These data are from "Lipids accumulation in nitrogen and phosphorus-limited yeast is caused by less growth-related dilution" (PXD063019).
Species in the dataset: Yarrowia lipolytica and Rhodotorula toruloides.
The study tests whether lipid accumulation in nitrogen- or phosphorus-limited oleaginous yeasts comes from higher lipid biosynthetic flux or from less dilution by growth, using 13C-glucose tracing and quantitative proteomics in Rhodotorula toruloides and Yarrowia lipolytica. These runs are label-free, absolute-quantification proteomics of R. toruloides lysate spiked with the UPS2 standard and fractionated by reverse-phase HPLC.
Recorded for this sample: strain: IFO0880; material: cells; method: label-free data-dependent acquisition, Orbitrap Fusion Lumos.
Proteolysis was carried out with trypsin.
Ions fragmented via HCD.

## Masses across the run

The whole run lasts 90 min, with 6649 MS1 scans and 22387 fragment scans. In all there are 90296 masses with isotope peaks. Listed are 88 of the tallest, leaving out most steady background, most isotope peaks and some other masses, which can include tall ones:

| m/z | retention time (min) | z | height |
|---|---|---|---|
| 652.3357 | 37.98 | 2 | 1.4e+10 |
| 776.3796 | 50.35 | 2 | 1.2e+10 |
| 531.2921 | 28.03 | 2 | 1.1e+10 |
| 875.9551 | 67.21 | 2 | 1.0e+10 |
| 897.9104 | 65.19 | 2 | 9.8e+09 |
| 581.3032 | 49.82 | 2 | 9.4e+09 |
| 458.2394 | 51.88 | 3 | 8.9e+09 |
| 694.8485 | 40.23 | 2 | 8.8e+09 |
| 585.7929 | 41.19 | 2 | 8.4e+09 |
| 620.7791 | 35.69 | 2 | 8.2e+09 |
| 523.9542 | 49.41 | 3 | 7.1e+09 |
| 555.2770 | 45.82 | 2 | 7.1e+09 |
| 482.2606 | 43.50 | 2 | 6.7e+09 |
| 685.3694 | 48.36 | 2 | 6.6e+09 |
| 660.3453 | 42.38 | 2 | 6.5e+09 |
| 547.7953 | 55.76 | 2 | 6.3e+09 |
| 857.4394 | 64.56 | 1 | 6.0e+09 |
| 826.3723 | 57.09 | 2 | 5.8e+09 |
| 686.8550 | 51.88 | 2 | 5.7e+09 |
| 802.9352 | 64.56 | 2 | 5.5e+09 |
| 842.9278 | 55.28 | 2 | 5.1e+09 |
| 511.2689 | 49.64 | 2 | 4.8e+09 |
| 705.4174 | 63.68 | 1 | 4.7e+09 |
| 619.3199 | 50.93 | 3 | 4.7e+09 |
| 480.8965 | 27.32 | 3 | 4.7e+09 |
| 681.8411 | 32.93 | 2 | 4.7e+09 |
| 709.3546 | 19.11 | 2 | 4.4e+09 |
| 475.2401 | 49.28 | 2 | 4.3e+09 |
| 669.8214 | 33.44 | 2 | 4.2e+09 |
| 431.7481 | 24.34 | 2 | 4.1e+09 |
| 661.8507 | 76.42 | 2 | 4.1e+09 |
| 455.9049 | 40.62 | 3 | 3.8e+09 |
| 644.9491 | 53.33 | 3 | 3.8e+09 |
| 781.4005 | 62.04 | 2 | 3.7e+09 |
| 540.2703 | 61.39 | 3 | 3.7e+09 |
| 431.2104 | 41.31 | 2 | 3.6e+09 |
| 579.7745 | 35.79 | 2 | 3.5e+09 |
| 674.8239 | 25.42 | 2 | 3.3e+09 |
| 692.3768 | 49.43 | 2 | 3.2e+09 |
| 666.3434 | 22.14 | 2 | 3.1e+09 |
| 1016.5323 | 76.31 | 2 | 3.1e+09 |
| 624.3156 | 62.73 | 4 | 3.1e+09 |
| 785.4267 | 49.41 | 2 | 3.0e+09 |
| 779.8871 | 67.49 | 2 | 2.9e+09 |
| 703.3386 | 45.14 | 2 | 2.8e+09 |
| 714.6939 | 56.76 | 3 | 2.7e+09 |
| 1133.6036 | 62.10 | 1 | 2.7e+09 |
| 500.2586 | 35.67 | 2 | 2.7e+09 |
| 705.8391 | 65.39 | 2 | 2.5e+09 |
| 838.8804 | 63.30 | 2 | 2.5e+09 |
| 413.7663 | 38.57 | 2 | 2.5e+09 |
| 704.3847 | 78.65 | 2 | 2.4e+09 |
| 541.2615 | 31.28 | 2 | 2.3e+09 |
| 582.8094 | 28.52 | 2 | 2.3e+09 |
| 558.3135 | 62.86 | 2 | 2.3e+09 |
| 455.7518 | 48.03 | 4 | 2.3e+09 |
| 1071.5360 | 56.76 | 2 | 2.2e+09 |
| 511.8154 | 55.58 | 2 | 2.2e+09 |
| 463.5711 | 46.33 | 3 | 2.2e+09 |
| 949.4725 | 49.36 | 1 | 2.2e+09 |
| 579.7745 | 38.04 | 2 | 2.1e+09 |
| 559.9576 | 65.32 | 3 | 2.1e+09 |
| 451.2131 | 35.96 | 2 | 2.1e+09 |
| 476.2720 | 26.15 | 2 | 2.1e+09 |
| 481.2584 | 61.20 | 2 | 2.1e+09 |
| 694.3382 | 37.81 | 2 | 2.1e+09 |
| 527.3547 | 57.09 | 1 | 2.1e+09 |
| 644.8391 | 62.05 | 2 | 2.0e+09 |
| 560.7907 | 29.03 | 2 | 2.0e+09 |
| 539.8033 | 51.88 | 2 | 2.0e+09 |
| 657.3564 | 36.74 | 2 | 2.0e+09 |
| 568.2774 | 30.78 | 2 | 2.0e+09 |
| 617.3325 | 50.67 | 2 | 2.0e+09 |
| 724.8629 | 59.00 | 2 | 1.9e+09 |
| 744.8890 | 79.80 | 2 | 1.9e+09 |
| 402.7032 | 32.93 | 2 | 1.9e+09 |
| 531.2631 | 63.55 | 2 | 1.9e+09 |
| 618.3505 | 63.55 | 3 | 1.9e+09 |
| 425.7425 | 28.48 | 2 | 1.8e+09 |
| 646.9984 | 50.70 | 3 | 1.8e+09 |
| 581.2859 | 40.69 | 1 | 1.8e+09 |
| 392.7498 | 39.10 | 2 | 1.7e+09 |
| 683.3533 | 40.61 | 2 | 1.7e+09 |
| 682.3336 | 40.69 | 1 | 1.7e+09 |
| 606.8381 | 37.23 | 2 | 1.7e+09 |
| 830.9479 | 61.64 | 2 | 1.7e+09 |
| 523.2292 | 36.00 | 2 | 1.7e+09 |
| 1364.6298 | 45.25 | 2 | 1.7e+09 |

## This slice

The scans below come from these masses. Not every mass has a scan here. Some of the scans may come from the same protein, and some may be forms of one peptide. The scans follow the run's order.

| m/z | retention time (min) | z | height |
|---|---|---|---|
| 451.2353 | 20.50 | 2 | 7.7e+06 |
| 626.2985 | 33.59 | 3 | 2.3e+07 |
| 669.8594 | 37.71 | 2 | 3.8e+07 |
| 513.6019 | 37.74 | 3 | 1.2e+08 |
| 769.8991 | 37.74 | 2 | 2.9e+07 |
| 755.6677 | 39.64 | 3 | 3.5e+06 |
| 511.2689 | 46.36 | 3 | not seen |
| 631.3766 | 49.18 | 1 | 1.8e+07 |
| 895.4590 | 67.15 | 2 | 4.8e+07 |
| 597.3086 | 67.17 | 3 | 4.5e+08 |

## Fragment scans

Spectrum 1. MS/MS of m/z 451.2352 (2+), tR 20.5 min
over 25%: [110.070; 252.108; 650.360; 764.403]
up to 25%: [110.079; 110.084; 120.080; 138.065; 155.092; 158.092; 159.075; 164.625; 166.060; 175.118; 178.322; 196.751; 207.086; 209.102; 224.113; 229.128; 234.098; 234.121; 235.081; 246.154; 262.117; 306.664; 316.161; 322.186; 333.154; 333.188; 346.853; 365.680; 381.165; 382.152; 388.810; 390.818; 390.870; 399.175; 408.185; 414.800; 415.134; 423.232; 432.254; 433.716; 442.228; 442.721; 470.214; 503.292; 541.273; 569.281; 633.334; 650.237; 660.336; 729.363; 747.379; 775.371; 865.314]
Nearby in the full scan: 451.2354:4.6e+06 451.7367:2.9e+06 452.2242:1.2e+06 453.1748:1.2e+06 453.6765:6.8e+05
Peak annotations: y7 at 764.403 | immonium H at 110.070 | y6 at 650.360 | b2 at 252.108 | y5 at 503.292 | precursor-NH3++ at 442.721 | precursor-H2O++ at 442.228 | y1 at 175.118 | b2-NH3 at 235.081 | b3-H2O at 381.165 | y4 at 432.254 | y7-NH3 at 747.379 | b3 at 399.175 | a2 at 224.113 | y3 at 333.188 | b5 at 569.281 | b4 at 470.214 | int(NFA) at 333.154 | int(NF) at 262.117 | y3-NH3 at 316.161 | b3-NH3 at 382.152 | y1-NH3 at 158.092 | int(NF-CO) at 234.121 | y2-NH3 at 229.128 | y2 at 246.154 | y6-NH3 at 633.334 | int(SA) at 159.075 | b2-H2O at 234.098 | immonium F at 120.080
Rank 1: HNFAVSAR (high, 99%)

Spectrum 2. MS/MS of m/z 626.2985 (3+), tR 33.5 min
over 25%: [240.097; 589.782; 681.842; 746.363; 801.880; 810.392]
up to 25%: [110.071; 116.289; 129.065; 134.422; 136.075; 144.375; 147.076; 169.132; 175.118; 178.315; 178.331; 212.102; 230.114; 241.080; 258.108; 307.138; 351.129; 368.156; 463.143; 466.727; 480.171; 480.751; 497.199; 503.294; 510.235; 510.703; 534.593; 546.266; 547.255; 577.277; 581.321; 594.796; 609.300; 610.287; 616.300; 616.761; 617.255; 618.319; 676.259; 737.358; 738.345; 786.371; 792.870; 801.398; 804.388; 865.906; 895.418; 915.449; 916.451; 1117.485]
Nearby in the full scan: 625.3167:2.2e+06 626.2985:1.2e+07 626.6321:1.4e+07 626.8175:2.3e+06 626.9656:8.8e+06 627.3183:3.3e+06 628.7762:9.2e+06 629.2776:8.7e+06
Peak annotations: y15++ at 810.392 | y13++ at 681.842 | y14++ at 746.363 | y11++ at 589.782 | b2-H2O at 240.097 | y15-NH3++ at 801.880 | b3-H2O at 368.156 | b2 at 258.108 | y5 at 503.294 | b4-H2O at 497.199 | y10++ at 546.266 | y14-H2O++ at 737.358 | int(GA) at 129.065 | y1 at 175.118 | b5-H2O at 610.287 | b2-NH3 at 241.080 | y16-NH3++ at 865.906 | y6 at 618.319 | y12-H2O++ at 616.300 | y8 at 804.388 | a2 at 230.114
Rank 1: EQQELASMRGEDGAVTR (high, 99%)

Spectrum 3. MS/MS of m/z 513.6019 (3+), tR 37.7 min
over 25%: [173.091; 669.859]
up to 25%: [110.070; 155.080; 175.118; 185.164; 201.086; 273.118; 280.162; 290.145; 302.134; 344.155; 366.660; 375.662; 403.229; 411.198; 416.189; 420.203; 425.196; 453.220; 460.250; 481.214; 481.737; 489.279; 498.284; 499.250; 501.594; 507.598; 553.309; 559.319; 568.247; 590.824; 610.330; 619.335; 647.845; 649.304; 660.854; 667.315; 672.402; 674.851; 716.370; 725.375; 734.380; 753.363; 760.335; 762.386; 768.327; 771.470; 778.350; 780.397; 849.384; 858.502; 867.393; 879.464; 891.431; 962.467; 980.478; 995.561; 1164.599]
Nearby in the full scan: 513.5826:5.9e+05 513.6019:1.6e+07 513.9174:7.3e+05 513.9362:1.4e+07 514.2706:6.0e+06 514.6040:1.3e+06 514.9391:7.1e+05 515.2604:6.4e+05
Peak annotations: y13++ at 669.859 | a2 at 173.091 | y4 at 460.250 | y12++ at 619.335 | y5 at 559.319 | b2 at 201.086 | y6 at 672.402 | y8 at 858.502 | y13-H2O++ at 660.854 | y7 at 771.470 | y14-H2O++ at 725.375 | y9++ at 498.284 | precursor-H2O+++ at 507.598 | y9 at 995.561 | y14++ at 734.380 | y1 at 175.118 | y11++ at 590.824 | b9 at 867.393 | b9-H2O at 849.384 | b10 at 980.478 | b9-H2O++ at 425.196 | y12-H2O++ at 610.330 | y5++ at 280.162 | y3 at 403.229 | b8-H2O++ at 375.662 | b10-H2O++ at 481.737 | b3 at 302.134 | immonium H at 110.070 | y9-H2O++ at 489.279 | y2 at 290.145 | b10-H2O at 962.467 | int(TGGQ) at 344.155 | y10-H2O++ at 553.309 | y2-NH3 at 273.118 | b8 at 768.327
Rank 1: AETGGQHSVIVGIDR (high, 99%)

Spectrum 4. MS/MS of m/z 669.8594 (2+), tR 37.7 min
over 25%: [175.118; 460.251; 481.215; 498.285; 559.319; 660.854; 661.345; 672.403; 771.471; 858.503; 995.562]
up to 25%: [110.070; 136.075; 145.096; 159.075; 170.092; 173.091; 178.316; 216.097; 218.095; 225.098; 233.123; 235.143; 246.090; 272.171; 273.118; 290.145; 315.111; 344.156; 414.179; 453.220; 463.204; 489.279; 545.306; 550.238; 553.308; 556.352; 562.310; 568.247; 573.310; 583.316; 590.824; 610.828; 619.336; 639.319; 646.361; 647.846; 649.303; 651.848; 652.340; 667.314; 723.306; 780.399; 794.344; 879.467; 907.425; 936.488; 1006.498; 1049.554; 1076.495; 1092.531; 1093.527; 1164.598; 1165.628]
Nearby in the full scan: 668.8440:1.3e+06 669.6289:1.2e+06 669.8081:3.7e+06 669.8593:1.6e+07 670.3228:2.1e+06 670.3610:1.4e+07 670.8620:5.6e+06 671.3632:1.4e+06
Compared with scan 3, this peptide measures about 200.08 Da lighter. The two peak together, so the shorter may have broken off the longer in the ion source. Shared peaks include scan 3's y5, y6, y7, y8, y9, y9++, y11++ and y12++. Moved by the same mass: that scan's b8 to 568.247 (b6 here), b9 to 667.314 (b7 here), b10 to 780.399 (b8 here).
Peak annotations: y8 at 858.503 | precursor-H2O++ at 660.854 | y9 at 995.562 | y9++ at 498.285 | y6 at 672.403 | y7 at 771.471 | y4 at 460.251 | y1 at 175.118 | precursor-NH3++ at 661.345 | y5 at 559.319 | b5 at 481.215 | b7 at 667.314 | y12++ at 619.336 | b6 at 568.247 | b8 at 780.399 | a5 at 453.220 | y11++ at 590.824 | b9 at 879.467 | b7-H2O at 649.303 | y9-H2O++ at 489.279 | b4 at 344.156 | immonium H at 110.070 | b12 at 1164.598 | y2 at 290.145 | b6-H2O at 550.238 | y10-H2O++ at 553.308 | b2 at 159.075 | b5-H2O at 463.204 | b10 at 936.488 | int(HS) at 225.098 | a7 at 639.319 | y2-NH3 at 273.118 | y10++ at 562.310 | b3 at 216.097
Rank 1: TGGQHSVIVGIDR (high, 99%)

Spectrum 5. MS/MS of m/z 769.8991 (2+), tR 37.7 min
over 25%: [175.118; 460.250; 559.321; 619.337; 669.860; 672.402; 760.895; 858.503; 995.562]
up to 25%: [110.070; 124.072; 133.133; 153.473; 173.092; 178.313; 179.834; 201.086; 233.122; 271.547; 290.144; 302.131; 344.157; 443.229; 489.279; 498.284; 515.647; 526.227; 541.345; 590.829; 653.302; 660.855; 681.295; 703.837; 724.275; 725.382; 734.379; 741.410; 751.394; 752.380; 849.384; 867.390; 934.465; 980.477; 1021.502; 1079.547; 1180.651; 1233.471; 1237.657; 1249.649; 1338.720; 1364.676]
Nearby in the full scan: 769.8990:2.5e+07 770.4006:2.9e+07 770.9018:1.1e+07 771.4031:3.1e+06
Same neutral mass as scan 3, at another charge and at about the same time. Recurring here: scan 3's y6, y8, y9, y9++, y11++, y12++, y13++ and y14++.
Peak annotations: y13++ at 669.860 | y8 at 858.503 | y9 at 995.562 | precursor-H2O++ at 760.895 | y6 at 672.402 | y4 at 460.250 | y1 at 175.118 | y5 at 559.321 | y12++ at 619.337 | b11 at 1079.547 | b10 at 980.477 | b7 at 681.295 | y13-H2O++ at 660.855 | b9 at 867.390 | y9++ at 498.284 | y12 at 1237.657 | a7 at 653.302 | y14++ at 734.379 | y11++ at 590.829 | b14 at 1364.676 | y13 at 1338.720 | immonium H at 110.070 | b2 at 201.086 | b9-H2O at 849.384 | y11 at 1180.651 | y2 at 290.144 | b6-H2O at 526.227 | a2 at 173.092 | b13 at 1249.649 | y14-H2O++ at 725.382 | y4-NH3 at 443.229 | y9-H2O++ at 489.279 | int(TGGQ) at 344.157 | b3 at 302.131
Rank 1: AETGGQHSVIVGIDR (high, 99%)

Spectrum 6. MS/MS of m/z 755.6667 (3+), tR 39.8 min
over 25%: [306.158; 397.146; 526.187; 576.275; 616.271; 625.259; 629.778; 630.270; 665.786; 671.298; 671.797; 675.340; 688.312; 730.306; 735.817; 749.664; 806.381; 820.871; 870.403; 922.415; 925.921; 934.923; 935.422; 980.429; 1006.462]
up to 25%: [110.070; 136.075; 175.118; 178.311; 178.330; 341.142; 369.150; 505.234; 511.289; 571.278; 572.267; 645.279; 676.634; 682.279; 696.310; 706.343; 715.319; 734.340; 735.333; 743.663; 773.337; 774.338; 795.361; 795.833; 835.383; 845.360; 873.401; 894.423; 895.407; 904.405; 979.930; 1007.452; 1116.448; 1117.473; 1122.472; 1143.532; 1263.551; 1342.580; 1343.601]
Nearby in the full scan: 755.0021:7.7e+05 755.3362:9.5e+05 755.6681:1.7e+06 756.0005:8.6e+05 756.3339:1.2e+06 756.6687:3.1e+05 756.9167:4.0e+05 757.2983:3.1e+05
Peak annotations: precursor-H2O+++ at 749.664 | y13++ at 735.817 | y15++ at 820.871 | y8 at 935.422 | y16++ at 870.403 | y9 at 1006.462 | y19+++ at 688.312 | y17++ at 934.923 | b5 at 526.187 | b14++ at 730.306 | y7 at 806.381 | b6 at 625.259 | y11++ at 629.778 | b4 at 397.146 | y5 at 576.275 | y6 at 675.340 | y17-H2O++ at 925.921 | b12++ at 630.270 | b13++ at 665.786 | b8 at 795.361 | y10++ at 572.267 | b11 at 1122.472 | immonium H at 110.070 | a4 at 369.150 | b10 at 1007.452 | y4 at 505.234 | y1 at 175.118 | b15++ at 795.833 | b7 at 682.279 | b16++ at 845.360 | y10 at 1143.532
Rank 1: SDGHEVGLPDDHAEMVASNER (high, 99%)

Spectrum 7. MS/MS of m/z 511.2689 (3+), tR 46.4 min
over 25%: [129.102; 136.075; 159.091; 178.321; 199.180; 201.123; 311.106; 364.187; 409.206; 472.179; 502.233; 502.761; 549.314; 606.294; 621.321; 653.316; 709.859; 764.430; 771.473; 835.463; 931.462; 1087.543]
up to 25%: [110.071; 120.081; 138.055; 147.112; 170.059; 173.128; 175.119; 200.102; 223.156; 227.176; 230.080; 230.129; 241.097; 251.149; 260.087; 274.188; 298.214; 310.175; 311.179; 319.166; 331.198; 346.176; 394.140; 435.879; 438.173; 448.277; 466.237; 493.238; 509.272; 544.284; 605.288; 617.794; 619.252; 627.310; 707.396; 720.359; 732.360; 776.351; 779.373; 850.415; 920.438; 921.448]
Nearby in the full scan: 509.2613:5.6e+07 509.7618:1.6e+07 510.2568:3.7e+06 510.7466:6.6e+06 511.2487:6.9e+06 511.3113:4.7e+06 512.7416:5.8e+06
Peak annotations: y12++ at 653.316 | a2 at 199.180 | y10 at 1087.543 | y13++ at 709.859 | y8 at 931.462 | y12-CH4SO++ at 621.321 | y1-H2O at 129.102 | y11++ at 617.794 | y10++ at 544.284 | b2 at 227.176 | y6 at 732.360 | y12+++ at 435.879 | y8++ at 466.237 | y1 at 147.112 | immonium F at 120.081 | immonium H at 110.071 | b3 at 298.214
Rank 1: LLAM(+15.99)GVAQDHSVFK (high, 99%)

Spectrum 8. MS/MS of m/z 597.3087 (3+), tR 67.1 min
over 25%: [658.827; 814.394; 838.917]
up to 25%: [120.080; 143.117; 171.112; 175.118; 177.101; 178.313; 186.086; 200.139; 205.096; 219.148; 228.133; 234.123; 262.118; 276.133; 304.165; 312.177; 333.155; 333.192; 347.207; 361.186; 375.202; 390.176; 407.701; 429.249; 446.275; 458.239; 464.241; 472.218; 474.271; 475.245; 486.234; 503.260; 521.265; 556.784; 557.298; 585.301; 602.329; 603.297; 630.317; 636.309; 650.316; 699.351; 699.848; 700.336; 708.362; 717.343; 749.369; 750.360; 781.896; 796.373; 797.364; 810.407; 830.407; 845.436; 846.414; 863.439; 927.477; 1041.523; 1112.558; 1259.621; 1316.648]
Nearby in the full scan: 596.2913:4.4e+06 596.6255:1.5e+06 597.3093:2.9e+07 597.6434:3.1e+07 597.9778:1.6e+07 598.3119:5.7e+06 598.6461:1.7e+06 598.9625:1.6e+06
Peak annotations: y6 at 814.394 | y11++ at 658.827 | y15++ at 838.917 | y12++ at 708.362 | a4 at 347.207 | immonium F at 120.080 | y8 at 1041.523 | y14++ at 810.407 | y9 at 1112.558 | y11 at 1316.648 | y6++ at 407.701 | b3 at 228.133 | y7 at 927.477 | b2 at 171.112 | int(GF-CO) at 177.101 | y9++ at 556.784 | y6-NH3 at 797.364 | b4 at 375.202 | y10++ at 630.317 | y1 at 175.118 | int(GGFV) at 361.186 | int(GGF) at 262.118 | y11-NH3++ at 650.316 | b9 at 863.439 | y2 at 312.177 | y3 at 475.245 | a5 at 446.275 | y5 at 717.343 | a2 at 143.117 | y4 at 603.297 | int(GF) at 205.096 | y13++ at 781.896 | b9-NH3 at 846.414 | int(GFV) at 304.165 | y8++ at 521.265 | b5 at 474.271 | y7++ at 464.241 | int(AN) at 186.086 | y12-NH3++ at 699.848 | y10 at 1259.621 | int(GFAN) at 390.176 | y15-NH3++ at 830.407 | int(FAN) at 333.155 | int(GFA) at 276.133 | a3 at 200.139 | b9-H2O at 845.436
Rank 1: LGGFVGFANLPNQYHR (high, 99%)

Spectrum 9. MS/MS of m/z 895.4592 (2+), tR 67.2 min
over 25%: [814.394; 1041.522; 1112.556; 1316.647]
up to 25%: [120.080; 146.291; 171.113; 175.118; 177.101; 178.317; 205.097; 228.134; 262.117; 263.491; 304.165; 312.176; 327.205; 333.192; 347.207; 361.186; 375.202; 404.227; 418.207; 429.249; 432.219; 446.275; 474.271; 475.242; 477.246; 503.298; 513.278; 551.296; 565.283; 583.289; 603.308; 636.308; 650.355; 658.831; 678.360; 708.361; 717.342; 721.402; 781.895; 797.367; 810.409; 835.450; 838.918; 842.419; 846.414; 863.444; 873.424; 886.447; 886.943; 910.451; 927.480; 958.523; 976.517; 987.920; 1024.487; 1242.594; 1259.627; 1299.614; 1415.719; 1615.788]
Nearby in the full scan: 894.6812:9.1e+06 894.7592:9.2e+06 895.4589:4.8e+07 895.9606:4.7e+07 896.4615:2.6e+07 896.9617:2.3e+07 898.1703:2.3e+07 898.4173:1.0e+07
The same neutral mass as scan 8, at another charge and at about the same time. The peaks in common include scan 8's y9, y10, y11, y11++, y12++, y13++, y14++ and y15++.
Peak annotations: y6 at 814.394 | y11 at 1316.647 | y9 at 1112.556 | y8 at 1041.522 | a4 at 347.207 | y10 at 1259.627 | y7 at 927.480 | b4 at 375.202 | y12 at 1415.719 | precursor-NH3++ at 886.943 | y12++ at 708.361 | a5 at 446.275 | y11++ at 658.831 | int(GGFV) at 361.186 | b10 at 976.517 | precursor-H2O++ at 886.447 | y1 at 175.118 | b3 at 228.134 | y2 at 312.176 | immonium F at 120.080 | y3 at 475.242 | int(GGF) at 262.117 | y14++ at 810.409 | b5 at 474.271 | y15++ at 838.918 | y11-NH3 at 1299.614 | y6-NH3 at 797.367 | y5 at 717.342 | b9 at 863.444 | y13++ at 781.895 | y8-NH3 at 1024.487 | b9-NH3 at 846.414 | b15 at 1615.788 | int(GF-CO) at 177.101 | b2 at 171.113 | int(GFV) at 304.165 | y7-NH3 at 910.451 | b6-H2O at 513.278 | b10-H2O at 958.523 | int(GF) at 205.097 | a9 at 835.450 | y10-NH3 at 1242.594 | b7 at 678.360
Rank 1: LGGFVGFANLPNQYHR (high, 99%)

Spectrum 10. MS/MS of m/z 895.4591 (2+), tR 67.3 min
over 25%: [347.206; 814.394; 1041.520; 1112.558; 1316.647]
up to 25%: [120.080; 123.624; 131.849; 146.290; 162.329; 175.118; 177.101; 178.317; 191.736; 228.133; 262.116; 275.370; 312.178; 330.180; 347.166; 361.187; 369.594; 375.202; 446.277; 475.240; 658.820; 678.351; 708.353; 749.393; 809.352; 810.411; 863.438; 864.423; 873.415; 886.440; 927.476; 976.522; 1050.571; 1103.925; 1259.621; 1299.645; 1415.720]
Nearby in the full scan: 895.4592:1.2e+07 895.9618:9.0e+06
Same precursor as scan 9 and at about the same time. Shared peaks include that scan's y8, y9, y10, y11, y11++, y12, y12++ and y14++.
Peak annotations: y6 at 814.394 | y11 at 1316.647 | y9 at 1112.558 | y8 at 1041.520 | a4 at 347.206 | y7 at 927.476 | y12 at 1415.720 | y10 at 1259.621 | b10 at 976.522 | b4 at 375.202 | y2 at 312.178 | precursor-H2O++ at 886.440 | int(GGFV) at 361.187 | b3 at 228.133 | immonium F at 120.080 | y12++ at 708.353 | y1 at 175.118 | b7 at 678.351 | b9 at 863.438 | y3 at 475.240 | y14++ at 810.411 | b8 at 749.393 | y11++ at 658.820 | int(GGF) at 262.116
Rank 1: LGGFVGFANLPNQYHR (high, 99%)

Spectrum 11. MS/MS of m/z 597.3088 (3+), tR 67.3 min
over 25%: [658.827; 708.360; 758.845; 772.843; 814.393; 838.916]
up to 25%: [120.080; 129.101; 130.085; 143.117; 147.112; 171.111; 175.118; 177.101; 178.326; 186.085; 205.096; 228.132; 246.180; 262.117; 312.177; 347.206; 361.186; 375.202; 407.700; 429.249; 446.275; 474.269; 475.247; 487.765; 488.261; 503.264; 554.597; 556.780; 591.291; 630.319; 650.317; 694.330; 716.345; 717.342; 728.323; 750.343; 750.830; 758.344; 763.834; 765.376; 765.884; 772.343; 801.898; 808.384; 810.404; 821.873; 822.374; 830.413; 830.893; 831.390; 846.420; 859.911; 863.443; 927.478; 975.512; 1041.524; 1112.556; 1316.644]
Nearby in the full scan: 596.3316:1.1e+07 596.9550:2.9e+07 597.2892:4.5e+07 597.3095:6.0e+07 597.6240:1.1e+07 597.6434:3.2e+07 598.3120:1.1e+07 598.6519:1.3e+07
The same precursor as scan 8 and at about the same time. Recurring here: that scan's y9, y9++, y10++, y11, y11++, y12++, y14++ and y15++.
Peak annotations: y6 at 814.393 | y11++ at 658.827 | y12++ at 708.360 | y15++ at 838.916 | a4 at 347.206 | immonium F at 120.080 | y8 at 1041.524 | y14++ at 810.404 | int(GF-CO) at 177.101 | y7 at 927.478 | y9 at 1112.556 | b3 at 228.132 | y6++ at 407.700 | y9++ at 556.780 | b2 at 171.111 | y10++ at 630.319 | b4 at 375.202 | y11 at 1316.644 | int(GGFV) at 361.186 | int(GF) at 205.096 | a5 at 446.275 | int(GGF) at 262.117 | y5 at 717.342 | b9-NH3 at 846.420 | a2 at 143.117 | y1 at 175.118 | y2 at 312.177 | y11-NH3++ at 650.317 | b9 at 863.443 | int(AN) at 186.085 | b5 at 474.269 | y14-NH3++ at 801.898
Rank 1: LGGFVGFANLPNQYHR (high, 99%)

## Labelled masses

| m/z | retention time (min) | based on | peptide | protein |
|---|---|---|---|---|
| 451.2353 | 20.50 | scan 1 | HNFAVSAR | BY PROTMAP: gi|472585495|gb|EMS23049.1| regulator of chromosome condensation [Rhodosporidium toruloides NP11] gi|647399391|emb|CDR44129.1| RHTO0S09e00232g1_1 [Rhodosporidium toruloides] (A0A0K3CM03) |
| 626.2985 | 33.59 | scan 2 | EQQELASMRGEDGAVTR | BY PROTMAP: gi|472585495|gb|EMS23049.1| regulator of chromosome condensation [Rhodosporidium toruloides NP11] gi|647399391|emb|CDR44129.1| RHTO0S09e00232g1_1 [Rhodosporidium toruloides] (A0A0K3CM03) |
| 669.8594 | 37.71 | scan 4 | TGGQHSVIVGIDR | BY PROTMAP: gi|472585495|gb|EMS23049.1| regulator of chromosome condensation [Rhodosporidium toruloides NP11] gi|647399391|emb|CDR44129.1| RHTO0S09e00232g1_1 [Rhodosporidium toruloides] (A0A0K3CM03) |
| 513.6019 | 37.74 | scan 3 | AETGGQHSVIVGIDR | BY PROTMAP: gi|472585495|gb|EMS23049.1| regulator of chromosome condensation [Rhodosporidium toruloides NP11] gi|647399391|emb|CDR44129.1| RHTO0S09e00232g1_1 [Rhodosporidium toruloides] (A0A0K3CM03) |
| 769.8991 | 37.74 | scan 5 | AETGGQHSVIVGIDR | BY PROTMAP: gi|472585495|gb|EMS23049.1| regulator of chromosome condensation [Rhodosporidium toruloides NP11] gi|647399391|emb|CDR44129.1| RHTO0S09e00232g1_1 [Rhodosporidium toruloides] (A0A0K3CM03) |
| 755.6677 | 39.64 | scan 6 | SDGHEVGLPDDHAEMVASNER | BY PROTMAP: gi|472585495|gb|EMS23049.1| regulator of chromosome condensation [Rhodosporidium toruloides NP11] gi|647399391|emb|CDR44129.1| RHTO0S09e00232g1_1 [Rhodosporidium toruloides] (A0A0K3CM03) |
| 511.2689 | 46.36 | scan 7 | LLAM(+15.99)GVAQDHSVFK | BY PROTMAP: gi|472586028|gb|EMS23570.1| septin AspB [Rhodosporidium toruloides NP11] gi|647395569|emb|CDR37087.1| RHTO0S02e10594g1_1 [Rhodosporidium toruloides] (A0A0K3CAT7) |
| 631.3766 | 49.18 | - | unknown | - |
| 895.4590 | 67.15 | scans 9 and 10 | LGGFVGFANLPNQYHR | BY PROTMAP: gi|472586028|gb|EMS23570.1| septin AspB [Rhodosporidium toruloides NP11] gi|647395569|emb|CDR37087.1| RHTO0S02e10594g1_1 [Rhodosporidium toruloides] (A0A0K3CAT7) |
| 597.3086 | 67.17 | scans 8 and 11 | LGGFVGFANLPNQYHR | BY PROTMAP: gi|472586028|gb|EMS23570.1| septin AspB [Rhodosporidium toruloides NP11] gi|647395569|emb|CDR37087.1| RHTO0S02e10594g1_1 [Rhodosporidium toruloides] (A0A0K3CAT7) |

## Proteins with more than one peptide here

- Scans 1, 2, 3, 4, 5 and 6: 5 peptides of BY PROTMAP: gi|472585495|gb|EMS23049.1| regulator of chromosome condensation [Rhodosporidium toruloides NP11] gi|647399391|emb|CDR44129.1| RHTO0S09e00232g1_1 [Rhodosporidium toruloides] (FGENESH: predicted gene_11.330, A0A0K3CM03). These scans cover residues 465-485, 497-513, 589-596 and 637-651 of its 722 residues.
- Scans 7, 8, 9, 10 and 11: 2 peptides of BY PROTMAP: gi|472586028|gb|EMS23570.1| septin AspB [Rhodosporidium toruloides NP11] gi|647395569|emb|CDR37087.1| RHTO0S02e10594g1_1 [Rhodosporidium toruloides] (FGENESH: predicted gene_1.117, A0A0K3CAT7). These scans cover residues 24-39 and 315-328 of its 422 residues.